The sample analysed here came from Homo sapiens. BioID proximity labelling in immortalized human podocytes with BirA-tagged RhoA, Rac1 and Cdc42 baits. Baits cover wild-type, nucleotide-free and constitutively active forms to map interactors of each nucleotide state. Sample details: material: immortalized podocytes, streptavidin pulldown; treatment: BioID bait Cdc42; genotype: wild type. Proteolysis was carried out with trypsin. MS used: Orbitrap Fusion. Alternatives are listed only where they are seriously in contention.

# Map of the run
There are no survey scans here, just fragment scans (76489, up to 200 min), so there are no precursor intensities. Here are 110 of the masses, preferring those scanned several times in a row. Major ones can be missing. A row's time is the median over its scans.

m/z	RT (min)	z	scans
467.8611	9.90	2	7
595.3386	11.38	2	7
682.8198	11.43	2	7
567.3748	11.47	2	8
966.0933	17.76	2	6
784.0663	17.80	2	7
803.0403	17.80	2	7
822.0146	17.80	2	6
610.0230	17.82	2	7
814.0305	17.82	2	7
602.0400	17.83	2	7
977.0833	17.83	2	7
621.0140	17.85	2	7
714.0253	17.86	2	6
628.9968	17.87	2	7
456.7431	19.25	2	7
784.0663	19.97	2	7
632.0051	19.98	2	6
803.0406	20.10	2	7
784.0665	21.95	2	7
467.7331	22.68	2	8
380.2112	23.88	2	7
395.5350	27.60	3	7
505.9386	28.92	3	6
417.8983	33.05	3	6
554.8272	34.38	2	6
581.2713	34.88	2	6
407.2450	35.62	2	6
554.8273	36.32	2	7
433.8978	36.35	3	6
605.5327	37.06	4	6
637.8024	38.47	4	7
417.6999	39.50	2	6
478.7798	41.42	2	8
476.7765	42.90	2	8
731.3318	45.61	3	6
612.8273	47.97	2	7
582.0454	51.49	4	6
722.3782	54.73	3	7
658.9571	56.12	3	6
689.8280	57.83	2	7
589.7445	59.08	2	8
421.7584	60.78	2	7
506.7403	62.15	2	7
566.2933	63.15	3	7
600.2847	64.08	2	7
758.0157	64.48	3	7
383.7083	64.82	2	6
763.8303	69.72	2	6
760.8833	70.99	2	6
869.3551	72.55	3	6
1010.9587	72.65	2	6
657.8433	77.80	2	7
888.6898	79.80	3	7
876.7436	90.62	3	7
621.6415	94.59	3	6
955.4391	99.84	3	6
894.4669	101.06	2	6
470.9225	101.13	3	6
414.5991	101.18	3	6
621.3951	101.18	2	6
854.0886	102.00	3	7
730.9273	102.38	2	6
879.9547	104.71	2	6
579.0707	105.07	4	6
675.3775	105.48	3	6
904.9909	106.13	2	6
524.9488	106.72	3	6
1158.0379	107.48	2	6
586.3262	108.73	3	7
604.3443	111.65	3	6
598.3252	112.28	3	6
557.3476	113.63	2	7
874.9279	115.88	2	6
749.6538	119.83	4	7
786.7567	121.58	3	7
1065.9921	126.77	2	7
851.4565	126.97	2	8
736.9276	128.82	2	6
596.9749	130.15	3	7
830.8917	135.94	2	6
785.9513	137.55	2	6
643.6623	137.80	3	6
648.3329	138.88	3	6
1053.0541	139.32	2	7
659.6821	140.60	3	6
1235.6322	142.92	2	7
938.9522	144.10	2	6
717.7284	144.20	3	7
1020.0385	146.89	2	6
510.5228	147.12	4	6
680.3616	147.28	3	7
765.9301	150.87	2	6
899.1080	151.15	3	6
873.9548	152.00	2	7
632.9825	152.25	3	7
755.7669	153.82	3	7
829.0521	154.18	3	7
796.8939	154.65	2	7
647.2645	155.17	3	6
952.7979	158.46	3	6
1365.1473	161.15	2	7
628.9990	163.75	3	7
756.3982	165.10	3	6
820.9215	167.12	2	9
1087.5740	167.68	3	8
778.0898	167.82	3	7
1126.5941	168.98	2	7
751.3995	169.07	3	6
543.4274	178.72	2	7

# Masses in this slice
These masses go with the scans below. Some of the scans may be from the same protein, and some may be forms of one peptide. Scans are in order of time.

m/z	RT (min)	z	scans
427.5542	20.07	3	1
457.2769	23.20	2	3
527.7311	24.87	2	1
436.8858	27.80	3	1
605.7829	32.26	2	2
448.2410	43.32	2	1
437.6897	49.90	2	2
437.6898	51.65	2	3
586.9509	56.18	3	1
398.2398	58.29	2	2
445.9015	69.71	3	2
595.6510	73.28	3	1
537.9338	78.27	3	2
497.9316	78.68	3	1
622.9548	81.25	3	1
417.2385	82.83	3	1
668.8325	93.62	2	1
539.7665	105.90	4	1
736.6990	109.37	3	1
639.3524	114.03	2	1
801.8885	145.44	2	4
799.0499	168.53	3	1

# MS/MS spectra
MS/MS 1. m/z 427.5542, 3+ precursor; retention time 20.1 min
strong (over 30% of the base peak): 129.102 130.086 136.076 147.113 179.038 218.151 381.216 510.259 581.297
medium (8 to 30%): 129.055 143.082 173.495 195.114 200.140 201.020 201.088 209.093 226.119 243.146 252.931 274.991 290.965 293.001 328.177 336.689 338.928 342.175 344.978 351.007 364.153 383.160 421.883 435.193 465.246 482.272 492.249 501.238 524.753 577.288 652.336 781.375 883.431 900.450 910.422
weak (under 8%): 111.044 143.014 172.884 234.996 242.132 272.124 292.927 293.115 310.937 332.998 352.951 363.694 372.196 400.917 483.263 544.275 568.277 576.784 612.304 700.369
Best match: KNKEEAAEYAK
How sure: 99%
Protein: Small ribosomal subunit protein eS6 (RPS6, P62753)
Ion assignments:
147.11 y1
218.15 y2
381.22 y3
510.26 y4
581.30 y5
652.34 y6
781.38 y7
910.42 y8
576.78 y10++
243.15 b2
700.37 b6
900.45 b8
129.10 y1-H2O
130.09 y1-NH3
200.14 y2-H2O
492.25 y4-H2O
568.28 y10-NH3++
226.12 b2-NH3
482.27 b4-H2O
483.26 b4-NH3
242.13 b4-NH3++
612.30 b5-NH3
342.18 b6-NH3++
883.43 b8-NH3
421.88 precursor-NH3+++
143.08 internal AA
201.09 internal EA
272.12 internal EAA
293.12 internal EY
364.15 internal AEY
435.19 internal AAEY
501.24 internal NKEE
136.08 immonium Y
577.29 y10++ iso1

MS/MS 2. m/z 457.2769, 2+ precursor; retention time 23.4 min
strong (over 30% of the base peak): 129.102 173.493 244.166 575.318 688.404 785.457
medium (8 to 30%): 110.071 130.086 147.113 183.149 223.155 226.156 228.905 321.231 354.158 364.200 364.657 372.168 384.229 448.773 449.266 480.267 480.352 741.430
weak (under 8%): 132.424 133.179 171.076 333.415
Best match: KPLNKEGK
How sure: 75%
Protein: Small ribosomal subunit protein eS6 (RPS6, P62753), if the peptide is right
Ion assignments:
147.11 y1
575.32 y5
688.40 y6
785.46 y7
226.16 b2
384.23 b7++
129.10 y1-H2O
130.09 y1-NH3
321.23 b3-H2O

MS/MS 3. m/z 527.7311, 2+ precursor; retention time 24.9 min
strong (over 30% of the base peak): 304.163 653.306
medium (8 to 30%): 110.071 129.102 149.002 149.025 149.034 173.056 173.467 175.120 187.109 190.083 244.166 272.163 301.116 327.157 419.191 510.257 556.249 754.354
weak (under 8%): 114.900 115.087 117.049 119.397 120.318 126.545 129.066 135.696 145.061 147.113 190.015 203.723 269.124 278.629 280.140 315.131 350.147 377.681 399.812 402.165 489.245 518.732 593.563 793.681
Best match: DGQTPHDER
How sure: 99%
Protein: SWI/SNF-related matrix-associated actin-dependent regulator of chromatin subfamily A member 5 (SMARCA5, O60264)
Ion assignments:
175.12 y1
304.16 y2
419.19 y3
556.25 y4
278.63 y4++
653.31 y5
327.16 y5++
754.35 y6
377.68 y6++
173.06 b2
301.12 b3
402.17 b4
145.06 a2
518.73 precursor-H2O++
350.15 internal PHD
110.07 immonium H

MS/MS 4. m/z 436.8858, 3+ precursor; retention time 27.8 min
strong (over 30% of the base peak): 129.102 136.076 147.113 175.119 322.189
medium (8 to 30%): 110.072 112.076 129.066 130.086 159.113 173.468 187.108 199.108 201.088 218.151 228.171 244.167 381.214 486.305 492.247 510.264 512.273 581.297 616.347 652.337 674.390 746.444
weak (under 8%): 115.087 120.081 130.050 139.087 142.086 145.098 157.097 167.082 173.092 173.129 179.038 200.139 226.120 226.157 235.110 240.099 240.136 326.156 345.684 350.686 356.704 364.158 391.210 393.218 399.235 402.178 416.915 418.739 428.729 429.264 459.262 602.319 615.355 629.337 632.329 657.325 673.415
Best match: (fo)-KNKEEAAEYAK
How sure: 50%
Other candidates: KNK(fo)EEAAEYAK (30%); K(fo)NKEEAAEYAK (5%)
The fragments leave the site open.
Protein: Small ribosomal subunit protein eS6 (RPS6, P62753)
Ion assignments for the leading candidate:
147.11 y1
218.15 y2
381.21 y3
510.26 y4
581.30 y5
652.34 y6
157.10 b1
136.08 b2++
399.24 b3
657.33 b5
130.09 y1-NH3
200.14 y2-H2O
492.25 y4-H2O
129.10 a1
173.09 internal EA-CO
201.09 internal EA
235.11 internal YA

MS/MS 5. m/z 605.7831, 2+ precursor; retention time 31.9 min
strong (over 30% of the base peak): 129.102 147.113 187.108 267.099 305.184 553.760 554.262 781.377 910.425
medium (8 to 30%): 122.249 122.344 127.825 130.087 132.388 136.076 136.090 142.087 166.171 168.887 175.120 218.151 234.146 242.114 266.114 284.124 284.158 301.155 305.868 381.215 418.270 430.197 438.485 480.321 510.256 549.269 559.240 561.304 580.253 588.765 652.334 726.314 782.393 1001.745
Relative to scan 1, this peptide measures about 70.09 Da lighter. The peaks in common include that scan's y1, y2, y3, y4, y6, y7 and y8.
Best match: NK(cm)EEAAEYAK
How sure: 75%
Protein: Small ribosomal subunit protein eS6 (RPS6, P62753), if the peptide is right
Ion assignments:
147.11 y1
218.15 y2
381.22 y3
510.26 y4
652.33 y6
781.38 y7
910.43 y8
301.16 b2
430.20 b3
559.24 b4
129.10 y1-H2O
130.09 y1-NH3
284.12 b2-NH3
136.08 immonium Y

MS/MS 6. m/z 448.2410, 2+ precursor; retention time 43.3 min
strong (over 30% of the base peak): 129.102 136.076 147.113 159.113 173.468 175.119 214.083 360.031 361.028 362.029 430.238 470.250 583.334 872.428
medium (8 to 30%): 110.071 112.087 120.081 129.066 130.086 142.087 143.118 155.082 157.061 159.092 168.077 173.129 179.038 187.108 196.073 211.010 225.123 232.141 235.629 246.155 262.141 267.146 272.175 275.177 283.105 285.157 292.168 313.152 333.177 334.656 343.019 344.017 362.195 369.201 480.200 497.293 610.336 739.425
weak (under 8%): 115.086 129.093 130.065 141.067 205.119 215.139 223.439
Best match: (fo)-QGVLTHGR
How sure: 90%
Protein: Small ribosomal subunit protein eS6 (RPS6, P62753)
Ion assignments:
175.12 y1
232.14 y2
369.20 y3
470.25 y4
235.63 y4++
583.33 y5
292.17 y5++
739.43 y7
157.06 b1
214.08 b2
313.15 b3
196.07 b2-H2O
129.07 a1
285.16 a3
110.07 immonium H
112.09 immonium R-NH3

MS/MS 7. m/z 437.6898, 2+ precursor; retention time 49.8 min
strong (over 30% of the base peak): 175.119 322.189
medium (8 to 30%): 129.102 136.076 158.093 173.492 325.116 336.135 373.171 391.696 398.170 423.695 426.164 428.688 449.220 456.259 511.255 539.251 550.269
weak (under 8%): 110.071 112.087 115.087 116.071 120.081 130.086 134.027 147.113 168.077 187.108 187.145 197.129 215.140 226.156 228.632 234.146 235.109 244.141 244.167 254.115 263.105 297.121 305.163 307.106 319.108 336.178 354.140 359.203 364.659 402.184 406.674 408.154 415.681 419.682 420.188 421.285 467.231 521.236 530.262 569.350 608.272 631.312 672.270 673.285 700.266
Best match: (pyro)-QAENIC(cm)R
How sure: 85%
Protein: Cyclin N-terminal domain-containing protein 1 (CNTD1, Q8N815)
Ion assignments:
175.12 y1
336.14 y2
449.22 y3
426.16 b4
539.25 b5
700.27 b6
158.09 y1-NH3
319.11 y2-NH3
373.17 y6-H2O++
408.15 b4-H2O
521.24 b5-H2O
398.17 a4
511.26 a5
672.27 a6
428.69 precursor-H2O++
112.09 immonium R-NH3

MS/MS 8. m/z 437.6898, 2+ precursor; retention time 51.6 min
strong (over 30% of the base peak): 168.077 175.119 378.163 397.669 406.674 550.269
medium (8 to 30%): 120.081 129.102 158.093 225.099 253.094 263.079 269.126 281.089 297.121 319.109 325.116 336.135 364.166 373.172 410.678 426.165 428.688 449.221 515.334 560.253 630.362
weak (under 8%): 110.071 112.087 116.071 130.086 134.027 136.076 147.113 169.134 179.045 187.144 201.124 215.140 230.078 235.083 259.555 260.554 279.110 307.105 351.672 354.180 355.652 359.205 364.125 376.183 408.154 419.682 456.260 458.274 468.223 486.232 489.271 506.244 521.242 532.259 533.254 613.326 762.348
Same precursor as scan 7, but 2 min later. Shared peaks include that scan's b4, y1, y2 and y3.
Best match: (pyro)-QAENIC(cm)R
How sure: 80%
Other candidates: (pyro)-QANEIC(cm)R (5%)
Two adjacent residues could be the other way round.
Protein: Cyclin N-terminal domain-containing protein 1 (CNTD1, Q8N815), if the peptide is right
Ion assignments for the leading candidate:
175.12 y1
336.14 y2
449.22 y3
426.17 b4
158.09 y1-NH3
319.11 y2-NH3
373.17 y6-H2O++
408.15 b4-H2O
521.24 b5-H2O
428.69 precursor-H2O++
112.09 immonium R-NH3

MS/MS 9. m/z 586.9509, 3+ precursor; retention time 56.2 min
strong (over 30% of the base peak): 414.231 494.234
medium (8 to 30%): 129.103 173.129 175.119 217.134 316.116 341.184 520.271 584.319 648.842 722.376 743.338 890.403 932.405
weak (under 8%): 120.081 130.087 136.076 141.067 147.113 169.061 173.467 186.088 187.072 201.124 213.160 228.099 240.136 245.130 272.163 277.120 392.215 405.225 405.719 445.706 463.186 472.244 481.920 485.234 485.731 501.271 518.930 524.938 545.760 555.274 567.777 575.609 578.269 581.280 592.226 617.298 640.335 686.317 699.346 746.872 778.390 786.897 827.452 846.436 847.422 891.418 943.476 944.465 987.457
Best match: (fo)-SAEFEKPDPTRNPSR
How sure: 80%
Other candidates: S(fo)AEFEKPDPTRNPSR (10%)
The fragments leave the site open.
Protein: Zinc finger CCHC domain-containing protein 17 (ZCCHC17, Q9NP64)
Ion assignments for the leading candidate:
175.12 y1
827.45 y7
414.23 y7++
520.27 y9++
584.32 y10++
648.84 y11++
722.38 y12++
481.92 y12+++
786.90 y13++
187.07 b2
316.12 b3
463.19 b4
592.23 b5
932.41 b8
405.23 y7-H2O++
405.72 y7-NH3++
778.39 y13-NH3++
169.06 b2-H2O
581.28 precursor-NH3+++
277.12 internal EF
341.18 internal KPD
120.08 immonium F

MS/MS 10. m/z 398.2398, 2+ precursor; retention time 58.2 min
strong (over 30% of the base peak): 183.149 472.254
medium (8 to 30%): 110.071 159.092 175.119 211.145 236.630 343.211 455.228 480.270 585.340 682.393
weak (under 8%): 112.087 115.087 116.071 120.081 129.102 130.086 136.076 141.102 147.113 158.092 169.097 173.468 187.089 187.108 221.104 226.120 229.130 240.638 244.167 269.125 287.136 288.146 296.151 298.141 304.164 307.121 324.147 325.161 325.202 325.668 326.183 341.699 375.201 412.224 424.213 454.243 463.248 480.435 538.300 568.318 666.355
Best match: LPLPAER
How sure: 99%
Protein: Segment polarity protein dishevelled homolog DVL-3 (DVL3, Q92997)
Ion assignments:
175.12 y1
304.16 y2
375.20 y3
472.25 y4
236.63 y4++
585.34 y5
682.39 y6
341.70 y6++
211.15 b2
158.09 y1-NH3
287.14 y2-NH3
454.24 y4-H2O
455.23 y4-NH3
568.32 y5-NH3
183.15 a2
141.10 internal PA-CO
169.10 internal PA
298.14 internal PAE
112.09 immonium R-NH3

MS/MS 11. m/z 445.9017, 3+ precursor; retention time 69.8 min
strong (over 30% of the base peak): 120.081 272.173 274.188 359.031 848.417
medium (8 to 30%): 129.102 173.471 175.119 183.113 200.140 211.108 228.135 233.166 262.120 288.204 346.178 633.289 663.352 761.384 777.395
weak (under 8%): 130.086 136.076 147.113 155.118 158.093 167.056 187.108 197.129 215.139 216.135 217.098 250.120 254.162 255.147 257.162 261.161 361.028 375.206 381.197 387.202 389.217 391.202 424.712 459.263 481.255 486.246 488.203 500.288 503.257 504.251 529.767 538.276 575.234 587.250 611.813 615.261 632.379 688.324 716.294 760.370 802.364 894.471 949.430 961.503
Best match: LFNLSKEDDVR
How sure: 99%
Protein: Small ribosomal subunit protein eS6 (RPS6, P62753)
Ion assignments:
175.12 y1
274.19 y2
389.22 y3
633.29 y5
761.38 y6
381.20 y6++
848.42 y7
424.71 y7++
961.50 y8
481.26 y8++
538.28 y9++
611.81 y10++
261.16 b2
375.21 b3
158.09 y1-NH3
257.16 y2-NH3
529.77 y9-NH3++
233.17 a2
216.14 internal SK
262.12 internal FN
488.20 internal KEDD
120.08 immonium F
Further peaks fit a co-eluting peptide: LNYLDPR/2 at m/z 445.74, with b2 228.14, y2 272.17, y3 387.20, b3 391.20, y4 500.29, y5 663.35, y6 777.40

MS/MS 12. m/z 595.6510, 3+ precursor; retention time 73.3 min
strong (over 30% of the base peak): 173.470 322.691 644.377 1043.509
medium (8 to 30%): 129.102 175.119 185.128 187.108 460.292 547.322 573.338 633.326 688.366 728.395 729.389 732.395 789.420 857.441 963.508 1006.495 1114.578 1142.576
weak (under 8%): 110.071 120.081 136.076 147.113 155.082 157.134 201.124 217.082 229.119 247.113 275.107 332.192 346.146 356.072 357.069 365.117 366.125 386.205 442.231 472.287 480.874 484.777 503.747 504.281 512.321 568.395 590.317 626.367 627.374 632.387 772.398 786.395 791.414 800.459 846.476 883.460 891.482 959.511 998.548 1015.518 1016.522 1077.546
Best match: KGEK(cm)DIPGLTDTTVPR
How sure: 45%
Other candidates: K(cm)GEKDIPGLTDTTVPR (25%)
The fragments leave the site open.
Protein: Small ribosomal subunit protein eS6 (RPS6, P62753), if the peptide is right
Ion assignments for the leading candidate:
175.12 y1
472.29 y4
573.34 y5
688.37 y6
789.42 y7
959.51 y9
729.39 b6
883.46 b8
442.23 b8++
772.40 y7-NH3
386.21 y7-H2O++
791.41 y14-H2O++

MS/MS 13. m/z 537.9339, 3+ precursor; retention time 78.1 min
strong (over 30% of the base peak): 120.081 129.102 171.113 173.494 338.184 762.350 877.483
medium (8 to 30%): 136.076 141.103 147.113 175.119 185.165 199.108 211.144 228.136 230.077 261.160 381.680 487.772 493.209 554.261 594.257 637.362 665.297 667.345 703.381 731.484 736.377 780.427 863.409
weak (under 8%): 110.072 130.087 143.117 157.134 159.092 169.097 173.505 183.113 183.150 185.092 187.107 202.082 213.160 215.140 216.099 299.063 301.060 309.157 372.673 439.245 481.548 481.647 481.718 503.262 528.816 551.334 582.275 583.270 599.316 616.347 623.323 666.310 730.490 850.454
Best match: M(ox)KLNISFPATGC(cm)QK
How sure: 99%
Protein: Small ribosomal subunit protein eS6 (RPS6, P62753)
Ion assignments:
147.11 y1
493.21 y4
594.26 y5
665.30 y6
762.35 y7
381.68 y7++
503.26 b4
616.35 b5
703.38 b6
850.45 b7
129.10 y1-H2O
130.09 y1-NH3
372.67 y7-H2O++
599.32 b5-NH3
120.08 immonium F

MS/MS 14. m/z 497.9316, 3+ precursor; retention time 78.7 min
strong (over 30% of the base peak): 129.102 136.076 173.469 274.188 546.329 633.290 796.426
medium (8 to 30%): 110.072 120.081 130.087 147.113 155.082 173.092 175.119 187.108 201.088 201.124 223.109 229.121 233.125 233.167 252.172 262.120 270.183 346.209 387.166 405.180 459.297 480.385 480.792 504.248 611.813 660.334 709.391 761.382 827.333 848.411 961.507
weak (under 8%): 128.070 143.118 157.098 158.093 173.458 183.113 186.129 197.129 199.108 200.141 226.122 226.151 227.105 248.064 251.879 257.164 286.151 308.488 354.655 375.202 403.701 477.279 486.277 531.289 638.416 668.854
Compared with scan 11, the neutral mass is about 156.09 Da heavier. The peaks in common include that scan's y1, y2, y5, y6, y7, y8 and y10++. Shifted by that mass: scan 11's b3 to 531.29 (b4 here).
Best match: (fo)-KLFNLSKEDDVR
How sure: 70%
Other candidates: K(fo)LFNLSKEDDVR (5%)
The fragments leave the site open.
Protein: Small ribosomal subunit protein eS6 (RPS6, P62753), if the peptide is right
Ion assignments for the leading candidate:
175.12 y1
274.19 y2
504.25 y4
633.29 y5
761.38 y6
848.41 y7
961.51 y8
611.81 y10++
157.10 b1
270.18 b2
531.29 b4
158.09 y1-NH3
257.16 y2-NH3
252.17 b2-H2O
129.10 a1
183.11 internal LS-H2O
201.12 internal LS
262.12 internal FN
375.20 internal LFN
120.08 immonium F

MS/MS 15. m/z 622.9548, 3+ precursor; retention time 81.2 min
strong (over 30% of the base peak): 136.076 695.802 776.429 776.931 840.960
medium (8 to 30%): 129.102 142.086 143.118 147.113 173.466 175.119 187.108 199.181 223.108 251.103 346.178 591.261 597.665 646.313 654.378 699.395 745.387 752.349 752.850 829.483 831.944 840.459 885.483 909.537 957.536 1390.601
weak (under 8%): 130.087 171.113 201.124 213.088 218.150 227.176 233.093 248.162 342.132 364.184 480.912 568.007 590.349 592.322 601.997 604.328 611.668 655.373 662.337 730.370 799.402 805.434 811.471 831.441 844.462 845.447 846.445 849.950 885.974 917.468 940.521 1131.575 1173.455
Best match: YSLIPDEEEEK(cm)EEAK
How sure: 35%
Protein: Zinc finger CCHC domain-containing protein 17 (ZCCHC17, Q9NP64), if the peptide is right
Ion assignments:
147.11 y1
218.15 y2
662.34 y5
1390.60 y11
695.80 y11++
752.35 y12++
251.10 b2
364.18 b3
129.10 y1-H2O
130.09 y1-NH3
201.12 y2-NH3
233.09 b2-H2O
346.18 b3-H2O
223.11 a2
342.13 internal PDE
136.08 immonium Y
752.85 y12++ iso1

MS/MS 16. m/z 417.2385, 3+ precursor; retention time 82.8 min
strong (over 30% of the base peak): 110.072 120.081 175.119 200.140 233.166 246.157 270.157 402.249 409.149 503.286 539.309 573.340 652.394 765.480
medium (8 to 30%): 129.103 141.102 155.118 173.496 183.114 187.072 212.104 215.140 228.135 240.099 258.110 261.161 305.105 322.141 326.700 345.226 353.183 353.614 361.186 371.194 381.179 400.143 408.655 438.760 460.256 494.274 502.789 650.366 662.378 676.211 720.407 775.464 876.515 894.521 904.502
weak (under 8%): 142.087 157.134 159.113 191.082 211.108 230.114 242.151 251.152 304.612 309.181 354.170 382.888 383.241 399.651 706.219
Best match: NLQEILHGAVR
How sure: 99%
Protein: Epidermal growth factor receptor (EGFR, P00533)
Ion assignments:
175.12 y1
345.23 y3
402.25 y4
539.31 y5
270.16 y5++
652.39 y6
326.70 y6++
765.48 y7
383.24 y7++
894.52 y8
228.14 b2
876.52 y8-H2O
438.76 y8-H2O++
502.79 y9-H2O++
211.11 b2-NH3
200.14 a2
230.11 internal QE-CO
240.10 internal QE-H2O
242.15 internal LQ
251.15 internal LH
258.11 internal QE
353.18 internal LQE-H2O
371.19 internal LQE
110.07 immonium H

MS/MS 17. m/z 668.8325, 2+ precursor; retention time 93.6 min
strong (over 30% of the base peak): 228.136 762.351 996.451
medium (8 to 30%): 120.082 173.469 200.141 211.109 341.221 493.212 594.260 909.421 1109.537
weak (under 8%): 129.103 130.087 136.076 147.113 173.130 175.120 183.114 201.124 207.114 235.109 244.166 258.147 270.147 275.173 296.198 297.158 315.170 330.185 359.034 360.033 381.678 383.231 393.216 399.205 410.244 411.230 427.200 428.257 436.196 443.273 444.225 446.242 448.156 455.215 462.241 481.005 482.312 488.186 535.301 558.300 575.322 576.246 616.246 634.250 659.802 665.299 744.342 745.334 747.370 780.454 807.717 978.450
Compared with scan 13, the neutral mass is about 275.13 Da lighter. The peaks in common include that scan's y1, y4, y5, y6, y7 and y7++. Shifted by that mass: scan 13's b4 to 228.14 (b2 here), b5 to 341.22 (b3 here), b6 to 428.26 (b4 here), b7 to 575.32 (b5 here).
Best match: LNISFPATGC(cm)QK
How sure: 99%
Protein: Small ribosomal subunit protein eS6 (RPS6, P62753)
Ion assignments:
147.11 y1
275.17 y2
493.21 y4
594.26 y5
665.30 y6
762.35 y7
381.68 y7++
909.42 y8
455.22 y8++
996.45 y9
1109.54 y10
228.14 b2
341.22 b3
428.26 b4
575.32 b5
129.10 y1-H2O
130.09 y1-NH3
258.15 y2-NH3
576.25 y5-H2O
744.34 y7-H2O
978.45 y9-H2O
211.11 b2-NH3
410.24 b4-H2O
411.23 b4-NH3
558.30 b5-NH3
200.14 a2
173.13 internal IS-CO
183.11 internal IS-H2O
201.12 internal IS
207.11 internal SF-CO
235.11 internal SF
270.15 internal PAT
297.16 internal NIS-H2O
315.17 internal NIS
448.16 internal TGC(cm)Q
462.24 internal NISF
488.19 internal PATGC(cm)
616.25 internal PATGC(cm)Q
120.08 immonium F

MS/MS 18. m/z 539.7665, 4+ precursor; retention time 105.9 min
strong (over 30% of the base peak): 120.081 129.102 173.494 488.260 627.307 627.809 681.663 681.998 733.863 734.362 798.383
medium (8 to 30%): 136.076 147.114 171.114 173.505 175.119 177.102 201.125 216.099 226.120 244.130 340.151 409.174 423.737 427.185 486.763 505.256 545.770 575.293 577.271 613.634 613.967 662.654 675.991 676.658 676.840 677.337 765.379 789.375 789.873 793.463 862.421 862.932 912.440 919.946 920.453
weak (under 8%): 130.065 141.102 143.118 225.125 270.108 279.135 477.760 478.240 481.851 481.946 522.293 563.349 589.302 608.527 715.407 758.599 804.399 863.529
Best match: LGFDKENVYDELRQC(cm)IR
How sure: 99%
Protein: SWI/SNF-related matrix-associated actin-dependent regulator of chromatin subfamily A member 5 (SMARCA5, O60264)
Ion assignments:
175.12 y1
577.27 y4
423.74 y6++
488.26 y7++
545.77 y8++
627.31 y9++
676.84 y10++
733.86 y11++
798.38 y12++
862.42 y13++
575.29 y13+++
919.95 y14++
613.63 y14+++
662.65 y15+++
681.66 y16+++
171.11 b2
804.40 b7
789.38 y12-H2O++
789.87 y12-NH3++
143.12 a2
244.13 internal DK
120.08 immonium F
136.08 immonium Y
613.97 y14+++ iso1
627.81 y9++ iso1
677.34 y10++ iso1
682.00 y16+++ iso1
734.36 y11++ iso1
920.45 y14++ iso1

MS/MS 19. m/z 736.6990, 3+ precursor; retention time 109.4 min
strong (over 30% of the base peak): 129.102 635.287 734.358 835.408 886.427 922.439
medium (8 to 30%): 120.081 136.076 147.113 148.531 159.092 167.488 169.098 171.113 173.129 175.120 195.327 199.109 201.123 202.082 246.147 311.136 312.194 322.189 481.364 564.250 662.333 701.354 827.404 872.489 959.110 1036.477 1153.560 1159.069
Best match: TPLLSSLSATSNNSTVAC(cm)IDR
How sure: 90%
Protein: Epidermal growth factor receptor (EGFR, P00533)
Ion assignments:
175.12 y1
564.25 y4
635.29 y5
734.36 y6
835.41 y7
922.44 y8
1036.48 y9
199.11 b2
312.19 b3
171.11 a2
173.13 internal LS-CO
201.12 internal LS
202.08 internal SN

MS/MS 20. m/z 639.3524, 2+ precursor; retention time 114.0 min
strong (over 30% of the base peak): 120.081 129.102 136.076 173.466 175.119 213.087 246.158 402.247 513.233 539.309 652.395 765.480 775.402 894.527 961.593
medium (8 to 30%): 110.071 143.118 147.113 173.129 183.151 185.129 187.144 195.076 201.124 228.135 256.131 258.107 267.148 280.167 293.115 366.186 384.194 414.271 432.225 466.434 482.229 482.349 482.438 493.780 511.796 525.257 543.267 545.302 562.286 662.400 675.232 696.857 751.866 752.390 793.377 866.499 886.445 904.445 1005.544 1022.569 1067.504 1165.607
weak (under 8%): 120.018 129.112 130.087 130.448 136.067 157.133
Compared with scan 16, the neutral mass is about 28.00 Da heavier. Shared peaks include that scan's y1, y4, y5, y6, y7 and y8. Moved by the same mass: that scan's b2 to 256.13.
Best match: (fo)-NLQEILHGAVR
How sure: 85%
Protein: Epidermal growth factor receptor (EGFR, P00533)
Ion assignments:
175.12 y1
402.25 y4
539.31 y5
652.40 y6
765.48 y7
894.53 y8
1022.57 y9
511.80 y9++
256.13 b2
384.19 b3
513.23 b4
1005.54 y9-NH3
366.19 b3-H2O
228.14 a2
110.07 immonium H

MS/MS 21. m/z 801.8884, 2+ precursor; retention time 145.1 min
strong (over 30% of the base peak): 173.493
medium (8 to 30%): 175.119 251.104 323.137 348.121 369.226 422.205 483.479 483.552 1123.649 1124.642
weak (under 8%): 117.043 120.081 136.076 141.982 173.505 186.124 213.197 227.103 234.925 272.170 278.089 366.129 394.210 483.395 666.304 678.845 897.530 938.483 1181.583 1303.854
Best match: (pyro)-QPNVQDFQFFPPR
How sure: 99%
Protein: SWI/SNF-related matrix-associated actin-dependent regulator of chromatin subfamily A member 5 (SMARCA5, O60264) (or a close relative)
Ion assignments:
175.12 y1
272.17 y2
369.23 y3
938.48 y7
1181.58 y9
323.14 b3
422.21 b4
394.21 a4
120.08 immonium F

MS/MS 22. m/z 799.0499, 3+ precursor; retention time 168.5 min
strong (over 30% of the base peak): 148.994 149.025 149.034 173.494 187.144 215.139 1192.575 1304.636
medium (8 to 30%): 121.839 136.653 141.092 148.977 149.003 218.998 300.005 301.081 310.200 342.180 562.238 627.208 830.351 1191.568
Best match: unidentified

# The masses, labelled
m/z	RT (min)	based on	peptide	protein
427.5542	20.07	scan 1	KNKEEAAEYAK	RPS6
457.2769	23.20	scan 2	KPLNKEGK (uncertain)	RPS6, if the peptide is right
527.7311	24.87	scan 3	DGQTPHDER	SMARCA5
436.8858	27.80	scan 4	(fo)-KNKEEAAEYAK (site uncertain)	RPS6
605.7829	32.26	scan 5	NK(cm)EEAAEYAK (uncertain)	RPS6, if the peptide is right
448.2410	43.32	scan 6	(fo)-QGVLTHGR	RPS6
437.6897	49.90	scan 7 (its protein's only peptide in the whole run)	(pyro)-QAENIC(cm)R	CNTD1 (rests on one peptide)
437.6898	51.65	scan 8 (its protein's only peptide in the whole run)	(pyro)-QAENIC(cm)R (uncertain)	CNTD1, if the peptide is right (rests on one peptide)
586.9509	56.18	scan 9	(fo)-SAEFEKPDPTRNPSR (site uncertain)	ZCCHC17
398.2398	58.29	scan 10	LPLPAER	DVL3
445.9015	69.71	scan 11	LFNLSKEDDVR	RPS6
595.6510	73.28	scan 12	KGEK(cm)DIPGLTDTTVPR (only a guess)	RPS6, if the peptide is right
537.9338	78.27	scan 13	M(ox)KLNISFPATGC(cm)QK	RPS6
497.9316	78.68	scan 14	(fo)-KLFNLSKEDDVR (uncertain)	RPS6, if the peptide is right
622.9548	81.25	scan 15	YSLIPDEEEEK(cm)EEAK (only a guess)	ZCCHC17, if the peptide is right
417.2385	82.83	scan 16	NLQEILHGAVR	EGFR
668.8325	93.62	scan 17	LNISFPATGC(cm)QK	RPS6
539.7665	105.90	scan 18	LGFDKENVYDELRQC(cm)IR	SMARCA5
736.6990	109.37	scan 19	TPLLSSLSATSNNSTVAC(cm)IDR	EGFR
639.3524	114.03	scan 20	(fo)-NLQEILHGAVR	EGFR
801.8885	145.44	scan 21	(pyro)-QPNVQDFQFFPPR	SMARCA5 (or a close relative)
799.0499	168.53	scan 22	unlabelled	-

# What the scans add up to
- Scans 1, 4, 6, 11, 13 and 17: 5 peptides of Small ribosomal subunit protein eS6 (RPS6, P62753). These scans cover residues 1-14, 65-72, 144-154 and 201-211 of its 249 residues. Scans 2, 5, 12 and 14 may belong here too.
- Scans 3, 18 and 21: 3 peptides of SWI/SNF-related matrix-associated actin-dependent regulator of chromatin subfamily A member 5 (SMARCA5, O60264). These scans cover residues 530-538, 768-780 and 962-978 of its 1052 residues. 1 of the peptides could also come from a close relative.
- Scans 16, 19 and 20: 2 peptides of Epidermal growth factor receptor (EGFR, P00533). These scans cover residues 139-149 and 1032-1052 of its 1210 residues.